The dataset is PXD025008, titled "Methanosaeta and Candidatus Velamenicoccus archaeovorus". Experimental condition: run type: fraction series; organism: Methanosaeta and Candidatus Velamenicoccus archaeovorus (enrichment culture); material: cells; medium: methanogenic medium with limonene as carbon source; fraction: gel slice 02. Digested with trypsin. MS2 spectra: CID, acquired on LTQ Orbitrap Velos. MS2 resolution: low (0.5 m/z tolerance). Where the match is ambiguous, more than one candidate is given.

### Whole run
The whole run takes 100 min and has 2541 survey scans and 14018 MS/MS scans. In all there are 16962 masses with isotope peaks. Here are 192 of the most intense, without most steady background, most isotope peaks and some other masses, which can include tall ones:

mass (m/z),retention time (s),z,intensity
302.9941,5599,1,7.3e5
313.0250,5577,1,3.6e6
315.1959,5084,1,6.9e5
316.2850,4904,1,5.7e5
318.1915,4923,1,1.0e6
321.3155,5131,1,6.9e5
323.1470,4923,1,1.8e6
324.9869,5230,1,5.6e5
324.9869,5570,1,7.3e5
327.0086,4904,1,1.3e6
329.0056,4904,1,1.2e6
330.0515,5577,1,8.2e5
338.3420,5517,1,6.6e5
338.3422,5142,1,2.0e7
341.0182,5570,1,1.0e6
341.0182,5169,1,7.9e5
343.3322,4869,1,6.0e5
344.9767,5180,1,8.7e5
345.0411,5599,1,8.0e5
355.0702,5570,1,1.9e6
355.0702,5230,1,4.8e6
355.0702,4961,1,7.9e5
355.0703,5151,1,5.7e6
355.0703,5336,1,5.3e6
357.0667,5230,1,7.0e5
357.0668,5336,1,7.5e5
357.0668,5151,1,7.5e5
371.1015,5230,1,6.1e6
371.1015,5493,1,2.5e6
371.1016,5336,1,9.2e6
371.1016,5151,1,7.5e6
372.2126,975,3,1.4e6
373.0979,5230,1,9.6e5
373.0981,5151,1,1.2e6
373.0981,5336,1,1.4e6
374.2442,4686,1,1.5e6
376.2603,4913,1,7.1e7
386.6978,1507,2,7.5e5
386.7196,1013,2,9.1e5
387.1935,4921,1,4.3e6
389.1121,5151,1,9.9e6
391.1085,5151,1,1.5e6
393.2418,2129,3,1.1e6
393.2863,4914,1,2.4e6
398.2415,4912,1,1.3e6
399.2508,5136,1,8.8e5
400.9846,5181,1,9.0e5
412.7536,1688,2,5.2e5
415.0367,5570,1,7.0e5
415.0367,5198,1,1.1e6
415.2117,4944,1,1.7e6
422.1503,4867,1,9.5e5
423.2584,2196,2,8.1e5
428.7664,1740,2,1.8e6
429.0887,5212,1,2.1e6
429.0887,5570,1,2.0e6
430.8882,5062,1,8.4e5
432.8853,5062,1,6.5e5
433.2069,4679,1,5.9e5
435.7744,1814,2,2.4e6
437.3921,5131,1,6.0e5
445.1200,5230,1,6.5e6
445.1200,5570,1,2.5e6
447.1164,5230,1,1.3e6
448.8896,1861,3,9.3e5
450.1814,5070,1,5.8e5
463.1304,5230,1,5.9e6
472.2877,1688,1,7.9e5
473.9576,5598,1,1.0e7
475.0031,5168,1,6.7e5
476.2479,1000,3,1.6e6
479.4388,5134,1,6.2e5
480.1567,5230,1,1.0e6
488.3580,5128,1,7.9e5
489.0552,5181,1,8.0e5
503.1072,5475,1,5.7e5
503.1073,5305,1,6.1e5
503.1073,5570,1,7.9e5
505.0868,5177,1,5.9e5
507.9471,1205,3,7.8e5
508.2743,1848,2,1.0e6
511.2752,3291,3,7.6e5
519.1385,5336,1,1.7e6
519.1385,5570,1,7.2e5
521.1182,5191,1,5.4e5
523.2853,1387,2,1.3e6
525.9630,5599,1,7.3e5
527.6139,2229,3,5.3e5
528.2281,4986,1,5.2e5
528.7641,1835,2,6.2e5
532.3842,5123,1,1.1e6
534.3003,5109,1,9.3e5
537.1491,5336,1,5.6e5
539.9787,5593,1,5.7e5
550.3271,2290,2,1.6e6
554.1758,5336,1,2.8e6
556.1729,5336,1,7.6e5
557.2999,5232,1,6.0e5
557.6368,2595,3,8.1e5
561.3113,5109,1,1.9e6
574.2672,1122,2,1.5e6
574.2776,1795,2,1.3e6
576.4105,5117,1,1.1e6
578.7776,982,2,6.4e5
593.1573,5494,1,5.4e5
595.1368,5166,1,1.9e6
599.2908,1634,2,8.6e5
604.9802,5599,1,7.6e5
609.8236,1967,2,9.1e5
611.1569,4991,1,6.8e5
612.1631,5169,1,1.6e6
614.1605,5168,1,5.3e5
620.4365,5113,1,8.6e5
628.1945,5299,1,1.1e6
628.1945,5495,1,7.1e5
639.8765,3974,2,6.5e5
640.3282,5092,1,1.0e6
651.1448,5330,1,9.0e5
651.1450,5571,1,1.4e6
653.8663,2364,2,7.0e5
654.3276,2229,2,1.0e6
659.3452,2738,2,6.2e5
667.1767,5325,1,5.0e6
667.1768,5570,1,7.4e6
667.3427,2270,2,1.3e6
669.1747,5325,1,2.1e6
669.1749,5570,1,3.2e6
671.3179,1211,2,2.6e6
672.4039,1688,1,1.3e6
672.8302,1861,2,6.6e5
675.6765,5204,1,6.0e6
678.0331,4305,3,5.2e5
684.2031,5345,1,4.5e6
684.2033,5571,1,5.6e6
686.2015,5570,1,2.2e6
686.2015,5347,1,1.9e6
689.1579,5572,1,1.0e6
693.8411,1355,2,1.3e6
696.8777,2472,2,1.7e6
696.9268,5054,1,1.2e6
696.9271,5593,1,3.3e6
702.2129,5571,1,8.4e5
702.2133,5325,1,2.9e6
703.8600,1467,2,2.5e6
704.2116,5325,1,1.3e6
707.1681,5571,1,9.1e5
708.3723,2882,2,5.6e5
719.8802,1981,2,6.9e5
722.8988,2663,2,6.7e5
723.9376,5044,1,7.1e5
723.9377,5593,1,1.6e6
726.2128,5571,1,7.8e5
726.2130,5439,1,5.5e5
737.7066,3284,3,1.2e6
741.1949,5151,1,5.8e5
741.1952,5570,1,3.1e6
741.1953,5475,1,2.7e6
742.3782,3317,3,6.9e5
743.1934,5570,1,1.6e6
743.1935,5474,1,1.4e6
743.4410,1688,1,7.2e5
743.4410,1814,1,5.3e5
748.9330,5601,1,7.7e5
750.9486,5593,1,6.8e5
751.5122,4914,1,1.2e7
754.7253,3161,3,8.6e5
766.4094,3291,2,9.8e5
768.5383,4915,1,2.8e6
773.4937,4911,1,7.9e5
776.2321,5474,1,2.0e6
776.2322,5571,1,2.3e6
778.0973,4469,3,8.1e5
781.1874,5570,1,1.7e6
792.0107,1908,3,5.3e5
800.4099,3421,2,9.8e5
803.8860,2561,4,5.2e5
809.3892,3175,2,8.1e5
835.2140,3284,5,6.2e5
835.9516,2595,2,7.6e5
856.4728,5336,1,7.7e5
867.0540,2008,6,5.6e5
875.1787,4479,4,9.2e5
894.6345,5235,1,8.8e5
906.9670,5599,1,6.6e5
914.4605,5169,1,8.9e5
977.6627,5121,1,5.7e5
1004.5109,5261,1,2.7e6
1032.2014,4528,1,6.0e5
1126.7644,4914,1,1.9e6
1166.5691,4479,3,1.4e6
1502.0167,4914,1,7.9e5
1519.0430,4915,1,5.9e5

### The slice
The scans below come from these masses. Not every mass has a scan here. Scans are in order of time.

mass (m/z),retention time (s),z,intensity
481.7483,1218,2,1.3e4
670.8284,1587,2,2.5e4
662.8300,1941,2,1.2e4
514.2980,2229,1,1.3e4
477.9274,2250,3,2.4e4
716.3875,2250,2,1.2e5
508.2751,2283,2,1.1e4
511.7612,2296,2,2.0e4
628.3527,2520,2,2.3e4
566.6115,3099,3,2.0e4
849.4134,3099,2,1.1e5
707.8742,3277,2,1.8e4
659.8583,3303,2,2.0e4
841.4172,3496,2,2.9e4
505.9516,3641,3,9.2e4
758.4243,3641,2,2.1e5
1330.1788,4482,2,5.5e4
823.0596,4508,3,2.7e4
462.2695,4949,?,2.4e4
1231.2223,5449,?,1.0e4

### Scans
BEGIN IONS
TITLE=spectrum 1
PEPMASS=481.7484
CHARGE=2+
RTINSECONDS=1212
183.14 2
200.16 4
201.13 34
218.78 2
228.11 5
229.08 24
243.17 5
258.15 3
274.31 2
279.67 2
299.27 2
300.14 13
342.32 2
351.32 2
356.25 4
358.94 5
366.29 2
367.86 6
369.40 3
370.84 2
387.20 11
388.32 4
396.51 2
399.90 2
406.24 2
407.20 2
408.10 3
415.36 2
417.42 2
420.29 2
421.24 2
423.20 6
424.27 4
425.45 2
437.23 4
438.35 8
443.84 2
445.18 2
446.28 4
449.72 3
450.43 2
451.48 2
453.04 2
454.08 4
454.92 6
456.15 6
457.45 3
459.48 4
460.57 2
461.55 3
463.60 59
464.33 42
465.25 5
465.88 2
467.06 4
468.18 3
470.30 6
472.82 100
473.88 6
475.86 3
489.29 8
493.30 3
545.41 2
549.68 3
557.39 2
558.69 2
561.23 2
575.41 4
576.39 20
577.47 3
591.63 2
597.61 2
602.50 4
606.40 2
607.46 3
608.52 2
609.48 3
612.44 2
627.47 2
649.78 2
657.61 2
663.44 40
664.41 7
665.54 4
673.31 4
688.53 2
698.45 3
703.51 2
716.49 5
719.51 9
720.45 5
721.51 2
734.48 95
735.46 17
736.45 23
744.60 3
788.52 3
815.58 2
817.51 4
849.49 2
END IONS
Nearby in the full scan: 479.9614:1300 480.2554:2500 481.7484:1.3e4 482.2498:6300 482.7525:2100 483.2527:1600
Peak annotations:
y2 +VR	274.31
y4 +TN	489.29
y5 +S	576.39
y6 +S	663.44
y7 +A	734.48
b2 +DI	229.08
b3 +A	300.14
b4 +S	387.20
b6 +ST	575.41
b8 +NV	788.52
a2	201.13
precursor-H2O²⁺	472.82
y5 13C	577.47
y6 13C	664.41
y7 13C	735.46
Leading candidate: DIASSTNVR
Chance of being right: 0.99
Next best: nothing close

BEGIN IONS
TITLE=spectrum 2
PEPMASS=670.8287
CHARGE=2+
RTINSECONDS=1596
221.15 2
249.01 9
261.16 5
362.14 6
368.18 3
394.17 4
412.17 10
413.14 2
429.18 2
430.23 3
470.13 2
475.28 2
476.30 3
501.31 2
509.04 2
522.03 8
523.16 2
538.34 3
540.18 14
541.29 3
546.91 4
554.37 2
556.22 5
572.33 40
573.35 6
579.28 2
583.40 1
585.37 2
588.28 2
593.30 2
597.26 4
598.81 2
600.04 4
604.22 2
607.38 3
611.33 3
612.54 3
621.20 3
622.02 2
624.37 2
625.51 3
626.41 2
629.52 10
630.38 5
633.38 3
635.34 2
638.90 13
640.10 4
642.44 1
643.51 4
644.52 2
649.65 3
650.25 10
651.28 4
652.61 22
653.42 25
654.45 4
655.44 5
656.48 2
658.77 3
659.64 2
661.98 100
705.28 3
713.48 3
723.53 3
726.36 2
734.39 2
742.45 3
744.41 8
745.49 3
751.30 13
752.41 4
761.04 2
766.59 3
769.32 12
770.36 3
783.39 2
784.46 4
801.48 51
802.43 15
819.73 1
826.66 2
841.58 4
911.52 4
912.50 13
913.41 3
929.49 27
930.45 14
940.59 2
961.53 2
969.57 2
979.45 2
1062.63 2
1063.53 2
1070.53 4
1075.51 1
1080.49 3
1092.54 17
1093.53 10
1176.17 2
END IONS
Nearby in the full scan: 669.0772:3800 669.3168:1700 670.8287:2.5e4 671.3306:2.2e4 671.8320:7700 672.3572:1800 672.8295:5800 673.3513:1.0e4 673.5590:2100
Peak annotations:
y3 +GGK	261.16
y4 +T	362.14
y5 +L	475.28
y6 +P	572.33
y8 +AT	744.41
y9 +G	801.48
y10 +Q	929.49
y11 +Y	1092.54
b2 +M(+15.99)T	249.01
b3 +Y	412.17
b4 +Q	540.18
b5 +G	597.26
b7 +AT	769.32
b9 +PL	979.45
b10 +T	1080.49
y6-H2O	554.37
y7-H2O	655.44
y9-NH3	784.46
y10-H2O	911.52
y10-NH3	912.50
b3-H2O	394.17
b6-H2O	650.25
b7-H2O	751.30
b9-H2O	961.53
b10-NH3	1063.53
precursor-H2O²⁺	661.98
b3 13C	413.14
b4 13C	541.29
y6 13C	573.35
y7-H2O 13C	656.48
y8 13C	745.49
b7 13C	770.36
y9 13C	802.43
y10-NH3 13C	913.41
y10 13C	930.45
y11 13C	1093.53
Leading candidate: M(+15.99)TYQGATPLTGGK
Chance of being right: 0.99
Next best: nothing close

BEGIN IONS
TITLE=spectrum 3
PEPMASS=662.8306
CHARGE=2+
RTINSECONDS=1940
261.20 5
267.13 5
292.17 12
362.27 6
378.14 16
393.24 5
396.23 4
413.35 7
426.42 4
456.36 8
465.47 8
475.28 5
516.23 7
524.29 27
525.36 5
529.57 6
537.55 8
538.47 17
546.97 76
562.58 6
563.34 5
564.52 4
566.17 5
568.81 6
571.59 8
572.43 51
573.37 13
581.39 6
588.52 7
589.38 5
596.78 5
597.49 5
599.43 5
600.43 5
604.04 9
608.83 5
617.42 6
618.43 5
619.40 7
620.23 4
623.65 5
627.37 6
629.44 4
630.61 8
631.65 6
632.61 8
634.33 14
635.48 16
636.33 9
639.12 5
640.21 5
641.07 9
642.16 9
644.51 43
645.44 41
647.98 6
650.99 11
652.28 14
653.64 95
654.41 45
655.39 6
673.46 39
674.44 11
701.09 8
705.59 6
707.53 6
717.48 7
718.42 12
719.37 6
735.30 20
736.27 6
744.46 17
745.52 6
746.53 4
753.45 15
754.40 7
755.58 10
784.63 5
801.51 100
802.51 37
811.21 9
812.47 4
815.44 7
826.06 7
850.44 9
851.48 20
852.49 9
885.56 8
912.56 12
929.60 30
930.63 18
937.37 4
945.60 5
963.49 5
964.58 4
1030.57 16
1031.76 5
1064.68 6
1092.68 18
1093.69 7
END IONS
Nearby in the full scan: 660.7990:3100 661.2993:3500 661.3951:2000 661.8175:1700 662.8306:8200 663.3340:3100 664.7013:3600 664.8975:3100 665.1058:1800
Compared with scan 2, the neutral mass is about 16.00 Da lighter. Shared peaks include that scan's y3, y4, y5, y6, y8, y9, y10 and y11. Moved by the same mass: scan 2's b3 to 396.23, b4 to 524.29, b5 to 581.39, b7 to 753.45, b9 to 963.49.
Peak annotations:
y3 +GGK	261.20
y4 +T	362.27
y5 +L	475.28
y6 +P	572.43
y7 +T	673.46
y8 +A	744.46
y9 +G	801.51
y10 +Q	929.60
y11 +Y	1092.68
y11²⁺	546.97
b3 +MTY	396.23
b4 +Q	524.29
b5 +G	581.39
b6 +A	652.28
b7 +T	753.45
b8 +P	850.44
b9 +L	963.49
b10 +T	1064.68
y10-NH3	912.56
b3-H2O	378.14
b6-H2O	634.33
b7-H2O	735.30
b9-H2O	945.60
precursor-H2O²⁺	653.64
b4 13C	525.36
y6 13C	573.37
y7 13C	674.44
y8 13C	745.52
b7 13C	754.40
y9 13C	802.51
y10 13C	930.63
Leading candidate: MTYQGATPLTGGK
Chance of being right: 0.99
Next best: nothing close

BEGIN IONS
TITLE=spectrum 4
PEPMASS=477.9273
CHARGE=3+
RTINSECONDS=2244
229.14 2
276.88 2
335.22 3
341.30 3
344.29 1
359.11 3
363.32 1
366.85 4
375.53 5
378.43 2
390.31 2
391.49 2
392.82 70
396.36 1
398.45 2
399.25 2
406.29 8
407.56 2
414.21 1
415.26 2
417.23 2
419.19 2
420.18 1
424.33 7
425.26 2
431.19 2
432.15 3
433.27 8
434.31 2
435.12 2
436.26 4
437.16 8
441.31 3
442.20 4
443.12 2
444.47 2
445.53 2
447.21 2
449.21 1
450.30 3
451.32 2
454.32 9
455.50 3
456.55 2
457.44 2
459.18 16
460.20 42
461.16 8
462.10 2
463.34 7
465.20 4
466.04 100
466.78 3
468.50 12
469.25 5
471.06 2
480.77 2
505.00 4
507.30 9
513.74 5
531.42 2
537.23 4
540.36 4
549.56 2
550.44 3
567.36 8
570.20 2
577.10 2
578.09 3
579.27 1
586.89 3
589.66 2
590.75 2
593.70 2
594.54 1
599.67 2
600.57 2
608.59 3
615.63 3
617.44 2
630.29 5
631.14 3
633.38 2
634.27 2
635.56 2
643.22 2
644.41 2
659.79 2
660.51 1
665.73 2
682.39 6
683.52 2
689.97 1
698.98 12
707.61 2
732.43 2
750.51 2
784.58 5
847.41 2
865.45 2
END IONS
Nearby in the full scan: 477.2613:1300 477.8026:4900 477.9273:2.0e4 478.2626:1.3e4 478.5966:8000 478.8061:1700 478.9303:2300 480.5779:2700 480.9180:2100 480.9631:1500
Peak annotations:
y3 +TSK	335.22
y4 +A	406.29
y5 +T	507.30
y8 +DDQ	865.45
y8²⁺	433.27
b3 +QIV	341.30
b4 +I	454.32
b5 +I	567.36
b6 +D	682.39
b4-H2O	436.26
b4 13C	455.50
b6 13C	683.52
Leading candidate: QIVIIDDQTATSK
Chance of being right: 0.99
Next best: nothing close

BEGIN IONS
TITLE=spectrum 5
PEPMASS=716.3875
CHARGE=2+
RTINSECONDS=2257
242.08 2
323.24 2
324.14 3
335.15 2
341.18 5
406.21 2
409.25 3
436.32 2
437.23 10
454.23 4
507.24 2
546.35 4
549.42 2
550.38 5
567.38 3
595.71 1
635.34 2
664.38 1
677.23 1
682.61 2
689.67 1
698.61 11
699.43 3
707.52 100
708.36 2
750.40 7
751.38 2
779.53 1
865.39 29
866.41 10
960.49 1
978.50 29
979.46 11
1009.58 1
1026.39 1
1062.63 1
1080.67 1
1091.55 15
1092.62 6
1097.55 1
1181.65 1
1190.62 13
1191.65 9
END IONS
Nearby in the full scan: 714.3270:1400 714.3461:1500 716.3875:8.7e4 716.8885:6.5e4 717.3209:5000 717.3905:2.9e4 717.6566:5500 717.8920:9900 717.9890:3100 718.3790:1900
The same neutral mass as scan 4, in a different charge state and at about the same time. The peaks in common include that scan's b3, b4, b5, y3, y4, y5 and y8.
Peak annotations:
y3 +TSK	335.15
y4 +A	406.21
y5 +T	507.24
y6 +Q	635.34
y7 +D	750.40
y8 +D	865.39
y9 +I	978.50
y10 +I	1091.55
y10²⁺	546.35
y11 +V	1190.62
b2 +QI	242.08
b3 +V	341.18
b4 +I	454.23
b5 +I	567.38
b10	1097.55
y9-H2O	960.49
b3-H2O	323.24
b3-NH3	324.14
b4-H2O	436.32
b4-NH3	437.23
b5-NH3	550.38
b6-H2O	664.38
precursor-H2O²⁺	707.52
y7 13C	751.38
y8 13C	866.41
y9 13C	979.46
y10 13C	1092.62
y11 13C	1191.65
Leading candidate: QIVIIDDQTATSK
Chance of being right: 0.99
Next best: nothing close

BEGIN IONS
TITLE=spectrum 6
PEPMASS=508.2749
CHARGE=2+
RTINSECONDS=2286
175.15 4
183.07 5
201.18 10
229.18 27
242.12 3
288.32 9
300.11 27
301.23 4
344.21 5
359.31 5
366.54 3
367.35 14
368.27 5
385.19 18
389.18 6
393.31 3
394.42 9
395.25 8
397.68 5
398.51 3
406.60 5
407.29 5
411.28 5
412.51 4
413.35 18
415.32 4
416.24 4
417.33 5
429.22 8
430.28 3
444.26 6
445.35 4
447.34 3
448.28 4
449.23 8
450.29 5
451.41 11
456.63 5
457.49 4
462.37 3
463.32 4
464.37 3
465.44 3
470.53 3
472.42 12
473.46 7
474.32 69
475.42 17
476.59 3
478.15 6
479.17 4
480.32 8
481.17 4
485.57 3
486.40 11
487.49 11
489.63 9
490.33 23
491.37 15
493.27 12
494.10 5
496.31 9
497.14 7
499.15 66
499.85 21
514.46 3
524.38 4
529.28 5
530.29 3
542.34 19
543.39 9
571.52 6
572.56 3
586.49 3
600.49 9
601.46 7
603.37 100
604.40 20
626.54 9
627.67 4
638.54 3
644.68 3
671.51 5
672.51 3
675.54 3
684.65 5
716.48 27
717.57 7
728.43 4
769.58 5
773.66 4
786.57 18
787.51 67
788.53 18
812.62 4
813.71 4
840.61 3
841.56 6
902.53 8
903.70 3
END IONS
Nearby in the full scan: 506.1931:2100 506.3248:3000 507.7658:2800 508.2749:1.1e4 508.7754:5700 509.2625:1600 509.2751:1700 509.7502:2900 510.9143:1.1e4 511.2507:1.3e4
Peak annotations:
y1 +R	175.15
y2 +I	288.32
y3 +E	417.33
y4 +G	474.32
y5 +E	603.37
y6 +L	716.48
y7 +A	787.51
y7²⁺	394.42
y8 +D	902.53
b2 +LD	229.18
b3 +A	300.11
b4 +L	413.35
b5 +E	542.34
b7 +GE	728.43
b8 +I	841.56
b5-H2O	524.38
a2	201.18
precursor-H2O²⁺	499.15
y4 13C	475.42
b5 13C	543.39
y5 13C	604.40
y6 13C	717.57
y7 13C	788.53
y8 13C	903.70
Leading candidate: LDALEGEIR
Chance of being right: 0.99
Next best: nothing close

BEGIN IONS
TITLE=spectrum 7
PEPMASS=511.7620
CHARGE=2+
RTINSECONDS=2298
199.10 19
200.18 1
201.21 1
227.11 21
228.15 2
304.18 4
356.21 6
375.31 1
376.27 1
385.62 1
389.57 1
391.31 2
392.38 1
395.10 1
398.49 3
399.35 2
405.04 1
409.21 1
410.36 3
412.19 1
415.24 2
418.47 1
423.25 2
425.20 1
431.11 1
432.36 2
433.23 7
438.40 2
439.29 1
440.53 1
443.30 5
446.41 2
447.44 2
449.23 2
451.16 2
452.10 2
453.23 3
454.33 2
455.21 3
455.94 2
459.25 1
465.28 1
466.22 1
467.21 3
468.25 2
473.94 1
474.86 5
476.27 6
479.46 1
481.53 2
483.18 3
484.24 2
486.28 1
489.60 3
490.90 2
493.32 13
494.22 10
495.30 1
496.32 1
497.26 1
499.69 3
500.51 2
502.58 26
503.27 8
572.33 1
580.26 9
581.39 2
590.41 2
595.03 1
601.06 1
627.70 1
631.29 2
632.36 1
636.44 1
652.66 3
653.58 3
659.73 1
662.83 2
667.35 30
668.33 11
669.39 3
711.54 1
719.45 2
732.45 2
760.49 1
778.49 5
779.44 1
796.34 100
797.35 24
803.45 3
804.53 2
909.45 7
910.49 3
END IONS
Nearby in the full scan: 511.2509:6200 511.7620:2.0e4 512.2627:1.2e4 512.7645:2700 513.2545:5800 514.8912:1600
Peak annotations:
y2 +ER	304.18
y3 +E	433.23
y4 +F	580.26
y5 +S	667.35
y6 +E	796.34
y7 +L	909.45
y7²⁺	455.21
b2 +IL	227.11
b3 +E	356.21
b4 +S	443.30
a2	199.10
precursor-H2O²⁺	502.58
y4 13C	581.39
y5 13C	668.33
y6 13C	797.35
y7 13C	910.49
Leading candidate: ILESFEER
Chance of being right: 0.99
Next best: nothing close

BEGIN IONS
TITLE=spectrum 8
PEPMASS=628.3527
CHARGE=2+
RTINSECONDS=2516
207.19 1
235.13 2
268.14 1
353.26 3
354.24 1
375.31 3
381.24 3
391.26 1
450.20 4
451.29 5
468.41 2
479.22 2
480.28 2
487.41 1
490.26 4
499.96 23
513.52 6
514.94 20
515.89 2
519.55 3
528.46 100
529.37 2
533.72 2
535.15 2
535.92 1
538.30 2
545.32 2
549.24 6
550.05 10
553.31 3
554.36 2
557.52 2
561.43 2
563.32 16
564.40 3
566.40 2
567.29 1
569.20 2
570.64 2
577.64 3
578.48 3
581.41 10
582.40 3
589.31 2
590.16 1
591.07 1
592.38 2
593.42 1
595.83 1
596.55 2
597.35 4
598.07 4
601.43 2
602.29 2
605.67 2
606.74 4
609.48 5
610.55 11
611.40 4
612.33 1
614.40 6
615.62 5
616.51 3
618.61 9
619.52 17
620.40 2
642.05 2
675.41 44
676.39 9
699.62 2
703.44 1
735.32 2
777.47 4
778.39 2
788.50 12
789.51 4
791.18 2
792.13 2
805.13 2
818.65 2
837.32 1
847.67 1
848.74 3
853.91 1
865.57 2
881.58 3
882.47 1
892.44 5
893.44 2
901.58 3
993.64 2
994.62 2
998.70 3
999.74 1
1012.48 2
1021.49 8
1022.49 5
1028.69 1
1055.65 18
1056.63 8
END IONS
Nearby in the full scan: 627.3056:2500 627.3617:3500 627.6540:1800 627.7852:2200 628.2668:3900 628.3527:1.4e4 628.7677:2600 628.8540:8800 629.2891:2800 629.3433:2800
Peak annotations:
y3 +SIR	375.31
y4 +D	490.26
y6 +GQ	675.41
y7 +L	788.50
y8 +L	901.58
y9 +P	998.70
y9²⁺	499.96
y10 +G	1055.65
y10²⁺	528.46
b6	581.41
b9 +GQD	881.58
b6-H2O	563.32
precursor-H2O²⁺	619.52
b6-H2O 13C	564.40
b6 13C	582.40
y6 13C	676.39
y7 13C	789.51
b9 13C	882.47
y9 13C	999.74
y10 13C	1056.63
Leading candidate: TVGPLLGQDSIR
Chance of being right: 0.99
Next best: nothing close

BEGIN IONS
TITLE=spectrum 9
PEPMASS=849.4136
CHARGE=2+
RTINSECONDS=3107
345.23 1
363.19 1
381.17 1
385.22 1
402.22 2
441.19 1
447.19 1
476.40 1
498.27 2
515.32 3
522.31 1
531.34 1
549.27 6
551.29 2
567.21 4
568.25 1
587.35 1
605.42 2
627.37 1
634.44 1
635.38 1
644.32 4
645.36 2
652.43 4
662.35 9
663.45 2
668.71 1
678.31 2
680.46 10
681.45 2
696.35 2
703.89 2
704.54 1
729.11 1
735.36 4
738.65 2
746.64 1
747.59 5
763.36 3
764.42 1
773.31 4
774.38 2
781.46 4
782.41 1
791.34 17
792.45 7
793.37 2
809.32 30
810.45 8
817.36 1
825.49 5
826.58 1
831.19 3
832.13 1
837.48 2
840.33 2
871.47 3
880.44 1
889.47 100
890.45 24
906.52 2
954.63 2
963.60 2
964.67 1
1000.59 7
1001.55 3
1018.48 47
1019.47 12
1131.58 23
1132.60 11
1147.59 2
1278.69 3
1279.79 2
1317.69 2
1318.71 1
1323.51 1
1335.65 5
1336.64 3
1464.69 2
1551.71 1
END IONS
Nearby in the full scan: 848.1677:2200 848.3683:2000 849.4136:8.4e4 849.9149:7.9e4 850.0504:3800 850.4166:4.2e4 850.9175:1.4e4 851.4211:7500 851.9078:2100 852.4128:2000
Peak annotations:
y5	551.29
y7 +PS	735.36
y9 +PG	889.47
y10 +E	1018.48
y11 +I	1131.58
y12 +F	1278.69
y13 +G	1335.65
y14²⁺ +A	703.89
y15²⁺ +S	747.59
b6	567.21
b7 +I	680.46
b8 +E	809.32
b15	1464.69
y9-H2O	871.47
y10-H2O	1000.59
b5-H2O	402.22
b6-H2O	549.27
b7-H2O	662.35
b8-H2O	791.34
a7	652.43
a8	781.46
b6 13C	568.25
b7-H2O 13C	663.45
b7 13C	681.45
b8 13C	810.45
y9 13C	890.45
y10 13C	1019.47
y11 13C	1132.60
y12 13C	1279.79
y13 13C	1336.64
Leading candidate: GFSAGFIEPGPSGLM(+15.99)SK
Chance of being right: 0.99
Next best: nothing close

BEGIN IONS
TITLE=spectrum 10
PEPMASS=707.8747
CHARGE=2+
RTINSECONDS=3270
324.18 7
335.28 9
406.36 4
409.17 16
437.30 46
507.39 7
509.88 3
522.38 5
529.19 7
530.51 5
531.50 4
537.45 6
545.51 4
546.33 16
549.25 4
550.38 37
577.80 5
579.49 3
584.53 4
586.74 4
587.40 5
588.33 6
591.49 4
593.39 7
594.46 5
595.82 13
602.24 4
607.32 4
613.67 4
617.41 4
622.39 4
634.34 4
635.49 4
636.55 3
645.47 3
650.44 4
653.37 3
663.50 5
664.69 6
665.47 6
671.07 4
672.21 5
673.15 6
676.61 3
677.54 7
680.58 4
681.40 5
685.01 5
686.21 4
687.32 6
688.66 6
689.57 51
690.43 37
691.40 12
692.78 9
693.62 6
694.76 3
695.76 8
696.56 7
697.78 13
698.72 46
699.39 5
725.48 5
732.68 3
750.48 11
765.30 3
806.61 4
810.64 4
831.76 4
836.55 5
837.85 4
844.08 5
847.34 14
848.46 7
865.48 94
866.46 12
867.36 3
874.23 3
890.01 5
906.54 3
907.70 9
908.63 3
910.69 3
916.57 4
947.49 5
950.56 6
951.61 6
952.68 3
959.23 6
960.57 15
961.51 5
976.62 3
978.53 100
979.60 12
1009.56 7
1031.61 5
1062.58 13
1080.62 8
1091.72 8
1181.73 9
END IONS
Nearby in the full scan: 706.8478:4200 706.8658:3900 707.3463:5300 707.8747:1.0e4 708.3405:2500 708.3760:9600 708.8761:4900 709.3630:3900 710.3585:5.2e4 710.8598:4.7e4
Against scan 4, the neutral mass is about 17.03 Da lighter. The peaks in common include that scan's y3, y4, y5 and y8. Moved by the same mass: scan 4's b3 to 324.18, b4 to 437.30, b5 to 550.38.
Peak annotations:
y3 +TSK	335.28
y4 +A	406.36
y5 +T	507.39
y7 +DQ	750.48
y8 +D	865.48
y9 +I	978.53
y10 +I	1091.72
y10²⁺	546.33
y11²⁺ +V	595.82
b3 +(-17.03)-QIV	324.18
b4 +I	437.30
b5 +I	550.38
b9	1009.56
b10 +A	1080.62
b11 +T	1181.73
y6-H2O	617.41
y9-H2O	960.57
b10-H2O	1062.58
precursor-H2O²⁺	698.72
y8 13C	866.46
y9 13C	979.60
Leading candidate: (-17.03)-QIVIIDDQTATSK
Chance of being right: 0.99
Next best: nothing close

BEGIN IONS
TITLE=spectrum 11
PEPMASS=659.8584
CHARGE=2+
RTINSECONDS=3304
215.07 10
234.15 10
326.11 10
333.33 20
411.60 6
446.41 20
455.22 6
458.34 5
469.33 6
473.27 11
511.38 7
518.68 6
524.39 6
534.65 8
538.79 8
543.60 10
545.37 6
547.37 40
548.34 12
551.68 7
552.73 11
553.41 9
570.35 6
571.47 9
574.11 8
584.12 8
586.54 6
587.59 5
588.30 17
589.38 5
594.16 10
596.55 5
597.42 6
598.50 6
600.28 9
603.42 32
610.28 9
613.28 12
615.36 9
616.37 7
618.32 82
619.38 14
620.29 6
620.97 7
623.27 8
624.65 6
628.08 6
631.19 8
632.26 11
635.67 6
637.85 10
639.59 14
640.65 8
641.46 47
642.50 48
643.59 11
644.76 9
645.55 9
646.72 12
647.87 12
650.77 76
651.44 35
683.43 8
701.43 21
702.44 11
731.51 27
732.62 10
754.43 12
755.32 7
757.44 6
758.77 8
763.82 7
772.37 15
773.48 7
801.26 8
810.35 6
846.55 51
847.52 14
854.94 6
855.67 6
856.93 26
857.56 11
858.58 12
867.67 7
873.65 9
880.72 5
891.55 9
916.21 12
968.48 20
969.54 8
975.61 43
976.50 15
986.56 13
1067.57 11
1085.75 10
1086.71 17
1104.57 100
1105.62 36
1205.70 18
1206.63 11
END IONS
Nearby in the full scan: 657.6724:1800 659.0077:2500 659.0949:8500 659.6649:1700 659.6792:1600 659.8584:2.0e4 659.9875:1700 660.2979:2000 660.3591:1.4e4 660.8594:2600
Peak annotations:
y2 +SK	234.15
y3 +V	333.33
y4 +I	446.41
y5 +T	547.37
y6 +A	618.32
y7 +I	731.51
y8 +D	846.55
y9 +E	975.61
y10 +E	1104.57
y11 +T	1205.70
y11²⁺	603.42
b2 +IT	215.07
b4 +EE	473.27
b5 +D	588.30
b6 +I	701.43
b7 +A	772.37
b9 +TI	986.56
b10 +V	1085.75
b4-H2O	455.22
b5-H2O	570.35
b6-H2O	683.43
b7-H2O	754.43
b9-H2O	968.48
b10-H2O	1067.57
precursor-H2O²⁺	650.77
y5 13C	548.34
b5 13C	589.38
y6 13C	619.38
b6 13C	702.44
y7 13C	732.62
b7-H2O 13C	755.32
b7 13C	773.48
y8 13C	847.52
b9-H2O 13C	969.54
y9 13C	976.50
y10 13C	1105.62
y11 13C	1206.63
Leading candidate: ITEEDIATIVSK
Chance of being right: 0.99
Next best: nothing close

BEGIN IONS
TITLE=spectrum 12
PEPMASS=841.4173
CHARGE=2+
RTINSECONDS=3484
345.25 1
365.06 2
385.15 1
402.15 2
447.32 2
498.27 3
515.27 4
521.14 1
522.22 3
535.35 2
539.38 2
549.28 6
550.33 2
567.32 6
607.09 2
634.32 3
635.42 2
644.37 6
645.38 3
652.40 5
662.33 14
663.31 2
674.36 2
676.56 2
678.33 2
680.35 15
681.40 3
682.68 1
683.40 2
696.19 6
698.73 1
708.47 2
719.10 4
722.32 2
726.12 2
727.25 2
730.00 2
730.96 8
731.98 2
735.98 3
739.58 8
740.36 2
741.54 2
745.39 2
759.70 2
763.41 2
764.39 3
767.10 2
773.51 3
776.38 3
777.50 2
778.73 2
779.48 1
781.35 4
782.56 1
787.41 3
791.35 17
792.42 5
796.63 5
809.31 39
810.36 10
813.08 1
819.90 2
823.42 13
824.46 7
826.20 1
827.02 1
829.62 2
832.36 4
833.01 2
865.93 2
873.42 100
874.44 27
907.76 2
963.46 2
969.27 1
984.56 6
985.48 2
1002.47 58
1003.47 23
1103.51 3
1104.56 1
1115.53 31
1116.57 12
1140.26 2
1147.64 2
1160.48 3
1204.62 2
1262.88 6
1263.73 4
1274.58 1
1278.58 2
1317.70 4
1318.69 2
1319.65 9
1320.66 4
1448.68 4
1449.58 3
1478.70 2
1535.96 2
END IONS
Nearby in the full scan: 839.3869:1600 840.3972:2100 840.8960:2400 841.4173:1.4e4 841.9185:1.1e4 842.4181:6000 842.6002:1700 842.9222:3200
Compared with scan 9, the neutral mass is about 15.99 Da lighter. Shared peaks include scan 9's b6, b7 and b8. Shifted by that mass: that scan's b15 to 1448.68, y9 to 873.42, y10 to 1002.47, y11 to 1115.53, y13 to 1319.65.
Peak annotations:
y3 +MSK	365.06
y8	776.38
y9 +P	873.42
y10 +E	1002.47
y11 +I	1115.53
y13 +GF	1319.65
y15²⁺ +SA	739.58
b6	567.32
b7 +I	680.35
b8 +E	809.31
b14	1317.70
b15 +M	1448.68
y10-H2O	984.56
b6-H2O	549.28
b7-H2O	662.33
b8-H2O	791.35
a7	652.40
a8	781.35
precursor-H2O²⁺	832.36
b6-H2O 13C	550.33
b7 13C	681.40
b8-H2O 13C	792.42
b8 13C	810.36
y9 13C	874.44
y10 13C	1003.47
y11 13C	1116.57
b14 13C	1318.69
y13 13C	1320.66
b15 13C	1449.58
Leading candidate: GFSAGFIEPGPSGLMSK
Chance of being right: 0.99
Next best: nothing close

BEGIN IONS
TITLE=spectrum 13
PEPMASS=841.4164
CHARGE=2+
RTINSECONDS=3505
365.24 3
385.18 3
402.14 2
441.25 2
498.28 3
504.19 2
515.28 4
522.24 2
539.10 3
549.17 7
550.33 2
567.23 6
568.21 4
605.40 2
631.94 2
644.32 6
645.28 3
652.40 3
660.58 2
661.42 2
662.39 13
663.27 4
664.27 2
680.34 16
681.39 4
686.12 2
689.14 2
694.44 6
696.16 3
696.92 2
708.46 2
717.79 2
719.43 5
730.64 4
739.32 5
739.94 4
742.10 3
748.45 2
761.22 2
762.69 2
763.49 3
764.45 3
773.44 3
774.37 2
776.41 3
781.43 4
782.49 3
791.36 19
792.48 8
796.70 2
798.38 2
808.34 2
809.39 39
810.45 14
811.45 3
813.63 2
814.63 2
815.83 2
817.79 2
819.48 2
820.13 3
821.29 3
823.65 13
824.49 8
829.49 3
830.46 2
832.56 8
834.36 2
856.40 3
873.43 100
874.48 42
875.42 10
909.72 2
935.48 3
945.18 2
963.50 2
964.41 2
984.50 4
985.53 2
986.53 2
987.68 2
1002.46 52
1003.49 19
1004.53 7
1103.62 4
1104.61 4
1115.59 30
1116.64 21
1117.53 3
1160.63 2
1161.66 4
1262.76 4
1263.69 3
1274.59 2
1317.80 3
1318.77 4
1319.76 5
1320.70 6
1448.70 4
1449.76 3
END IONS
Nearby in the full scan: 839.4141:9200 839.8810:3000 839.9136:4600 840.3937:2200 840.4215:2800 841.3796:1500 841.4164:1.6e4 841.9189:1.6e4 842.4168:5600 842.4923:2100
Same precursor as scan 12 and at about the same time. The peaks in common include that scan's b8, b15, y3, y8, y9, y10, y11 and y13.
Peak annotations:
y3 +MSK	365.24
y7	719.43
y8 +G	776.41
y9 +P	873.43
y10 +E	1002.46
y11 +I	1115.59
y13 +GF	1319.76
b6	567.23
b7 +I	680.34
b8 +E	809.39
b10 +PG	963.50
b15	1448.70
y9-NH3	856.40
y10-H2O	984.50
b5-H2O	402.14
b6-H2O	549.17
b7-H2O	662.39
b8-H2O	791.36
a7	652.40
a8	781.43
a10	935.48
precursor-H2O²⁺	832.56
b6-H2O 13C	550.33
b7-H2O 13C	663.27
b7 13C	681.39
b8-H2O 13C	792.48
b8 13C	810.45
y9 13C	874.48
y10 13C	1003.49
y11 13C	1116.64
b15 13C	1449.76
Leading candidate: GFSAGFIEPGPSGLMSK
Chance of being right: 0.99
Next best: nothing close

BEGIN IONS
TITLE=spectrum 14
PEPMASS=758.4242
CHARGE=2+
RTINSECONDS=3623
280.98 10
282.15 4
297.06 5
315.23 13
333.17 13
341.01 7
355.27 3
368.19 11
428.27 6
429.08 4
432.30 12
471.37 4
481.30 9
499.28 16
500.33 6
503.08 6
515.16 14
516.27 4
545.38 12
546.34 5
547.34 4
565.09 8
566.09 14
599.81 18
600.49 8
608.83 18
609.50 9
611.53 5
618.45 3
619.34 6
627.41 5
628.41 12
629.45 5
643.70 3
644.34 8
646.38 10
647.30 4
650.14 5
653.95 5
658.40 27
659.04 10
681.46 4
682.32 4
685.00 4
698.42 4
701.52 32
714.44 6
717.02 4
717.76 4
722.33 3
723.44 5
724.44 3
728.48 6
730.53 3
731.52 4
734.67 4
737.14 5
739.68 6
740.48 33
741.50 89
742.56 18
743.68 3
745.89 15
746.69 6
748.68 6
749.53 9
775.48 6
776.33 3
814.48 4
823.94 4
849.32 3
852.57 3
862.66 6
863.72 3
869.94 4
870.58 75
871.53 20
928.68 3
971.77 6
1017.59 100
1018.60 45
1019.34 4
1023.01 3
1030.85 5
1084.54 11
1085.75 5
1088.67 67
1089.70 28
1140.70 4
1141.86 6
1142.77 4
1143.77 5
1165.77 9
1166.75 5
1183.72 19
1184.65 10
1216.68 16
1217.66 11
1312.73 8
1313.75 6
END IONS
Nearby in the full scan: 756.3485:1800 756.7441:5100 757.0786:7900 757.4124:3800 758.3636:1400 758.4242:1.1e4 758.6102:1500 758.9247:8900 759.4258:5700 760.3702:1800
Peak annotations:
y3 +EGK	333.17
y4 +V	432.30
y5 +L	545.38
y7 +PV	741.50
y8 +E	870.58
y9 +F	1017.59
y10 +A	1088.67
y11 +Q	1216.68
y11²⁺	608.83
y12²⁺ +V	658.40
b4	428.27
b5 +A	499.28
b6 +F	646.38
b7 +E	775.48
b10 +PVL	1084.54
b11 +V	1183.72
b12 +E	1312.73
y3-H2O	315.23
y6-NH3	627.41
y7-H2O	723.44
y8-H2O	852.57
b5-H2O	481.30
b6-H2O	628.41
b11-H2O	1165.77
a5	471.37
a6	618.45
precursor-H2O²⁺	749.53
b5 13C	500.33
y5 13C	546.34
b6 13C	647.30
y7 13C	742.56
b7 13C	776.33
y8 13C	871.53
y9 13C	1018.60
y10 13C	1089.70
b11 13C	1184.65
y11 13C	1217.66
b12 13C	1313.75
Leading candidate: LSVQAFEPVLVEGK
Chance of being right: 0.99
Next best: nothing close

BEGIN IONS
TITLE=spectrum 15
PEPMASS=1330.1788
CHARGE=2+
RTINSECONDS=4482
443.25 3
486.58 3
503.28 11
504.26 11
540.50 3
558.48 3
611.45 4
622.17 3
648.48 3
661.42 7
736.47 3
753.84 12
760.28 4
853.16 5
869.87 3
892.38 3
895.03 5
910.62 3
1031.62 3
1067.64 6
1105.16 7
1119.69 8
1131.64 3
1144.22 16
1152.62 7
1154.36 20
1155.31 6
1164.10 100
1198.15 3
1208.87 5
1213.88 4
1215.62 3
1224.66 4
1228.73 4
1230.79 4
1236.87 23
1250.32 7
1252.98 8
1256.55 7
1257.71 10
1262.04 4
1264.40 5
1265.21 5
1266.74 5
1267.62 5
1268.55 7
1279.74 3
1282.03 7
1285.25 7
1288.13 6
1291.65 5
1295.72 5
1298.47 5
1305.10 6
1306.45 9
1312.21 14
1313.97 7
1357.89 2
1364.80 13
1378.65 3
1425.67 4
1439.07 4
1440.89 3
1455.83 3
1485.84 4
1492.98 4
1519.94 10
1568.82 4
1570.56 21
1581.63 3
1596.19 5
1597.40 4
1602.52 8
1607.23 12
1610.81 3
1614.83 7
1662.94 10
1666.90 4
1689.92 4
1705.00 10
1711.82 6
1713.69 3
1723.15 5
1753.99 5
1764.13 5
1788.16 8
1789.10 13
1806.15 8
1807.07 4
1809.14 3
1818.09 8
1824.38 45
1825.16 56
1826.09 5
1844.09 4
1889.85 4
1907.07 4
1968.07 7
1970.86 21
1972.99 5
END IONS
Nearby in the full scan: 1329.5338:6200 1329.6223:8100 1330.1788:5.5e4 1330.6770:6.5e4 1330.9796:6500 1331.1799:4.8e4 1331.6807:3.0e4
Peak annotations: none
Leading candidate: unknown

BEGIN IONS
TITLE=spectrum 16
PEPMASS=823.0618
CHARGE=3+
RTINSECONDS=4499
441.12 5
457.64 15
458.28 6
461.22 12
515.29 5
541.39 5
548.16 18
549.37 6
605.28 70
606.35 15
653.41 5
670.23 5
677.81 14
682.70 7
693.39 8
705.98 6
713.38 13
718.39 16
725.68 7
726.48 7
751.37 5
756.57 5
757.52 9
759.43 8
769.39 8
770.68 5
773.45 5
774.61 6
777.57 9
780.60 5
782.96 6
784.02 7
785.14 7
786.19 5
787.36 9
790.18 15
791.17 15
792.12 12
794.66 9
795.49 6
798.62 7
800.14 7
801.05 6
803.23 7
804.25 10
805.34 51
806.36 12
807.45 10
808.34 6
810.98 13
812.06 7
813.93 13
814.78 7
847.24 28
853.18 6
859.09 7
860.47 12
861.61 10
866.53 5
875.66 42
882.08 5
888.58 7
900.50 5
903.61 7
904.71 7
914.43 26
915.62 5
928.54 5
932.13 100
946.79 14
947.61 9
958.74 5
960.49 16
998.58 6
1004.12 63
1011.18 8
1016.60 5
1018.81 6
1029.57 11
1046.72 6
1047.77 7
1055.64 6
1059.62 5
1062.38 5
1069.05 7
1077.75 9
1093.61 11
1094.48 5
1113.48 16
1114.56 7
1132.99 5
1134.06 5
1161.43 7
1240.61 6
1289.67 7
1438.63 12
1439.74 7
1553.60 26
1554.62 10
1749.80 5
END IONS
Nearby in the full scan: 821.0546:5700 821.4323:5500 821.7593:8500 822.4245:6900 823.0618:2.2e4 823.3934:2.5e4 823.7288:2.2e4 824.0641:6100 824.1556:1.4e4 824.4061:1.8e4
Peak annotations:
y4	548.16
y5 +G	605.28
y6 +L	718.39
y8 +PV	914.43
y8²⁺	457.64
y9 +D	1029.57
y9²⁺	515.29
y12²⁺ +PEV	677.81
y13²⁺ +F	751.37
y15²⁺ +NM(+15.99)	882.08
y17²⁺ +PF	1004.12
y18²⁺ +F	1077.75
b4	461.22
b9	1113.48
b11²⁺ +PE	670.23
b12 +V	1438.63
b13 +D	1553.60
b13²⁺	777.57
b15 +PV	1749.80
b15²⁺	875.66
b16²⁺ +L	932.13
b17²⁺ +G	960.49
y11-NH3	1240.61
y5 13C	606.35
y8 13C	915.62
b9 13C	1114.56
b12 13C	1439.74
b13 13C	1554.62
Leading candidate: EAIFPFNM(+15.99)FPEVDPVLGPEM(+15.99)R
Chance of being right: 0.99
Next best: nothing close

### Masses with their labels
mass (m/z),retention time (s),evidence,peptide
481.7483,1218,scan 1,DIASSTNVR
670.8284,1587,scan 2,M(+15.99)TYQGATPLTGGK
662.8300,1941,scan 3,MTYQGATPLTGGK
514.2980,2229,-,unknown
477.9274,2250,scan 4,QIVIIDDQTATSK
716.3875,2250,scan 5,QIVIIDDQTATSK
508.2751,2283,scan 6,LDALEGEIR
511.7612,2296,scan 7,ILESFEER
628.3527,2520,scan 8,TVGPLLGQDSIR
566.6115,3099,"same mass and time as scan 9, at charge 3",GFSAGFIEPGPSGLM(+15.99)SK
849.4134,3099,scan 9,GFSAGFIEPGPSGLM(+15.99)SK
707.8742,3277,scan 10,(-17.03)-QIVIIDDQTATSK
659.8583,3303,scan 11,ITEEDIATIVSK
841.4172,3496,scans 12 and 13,GFSAGFIEPGPSGLMSK
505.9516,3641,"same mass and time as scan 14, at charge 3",LSVQAFEPVLVEGK
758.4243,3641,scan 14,LSVQAFEPVLVEGK
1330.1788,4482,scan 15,unknown
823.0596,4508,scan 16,EAIFPFNM(+15.99)FPEVDPVLGPEM(+15.99)R
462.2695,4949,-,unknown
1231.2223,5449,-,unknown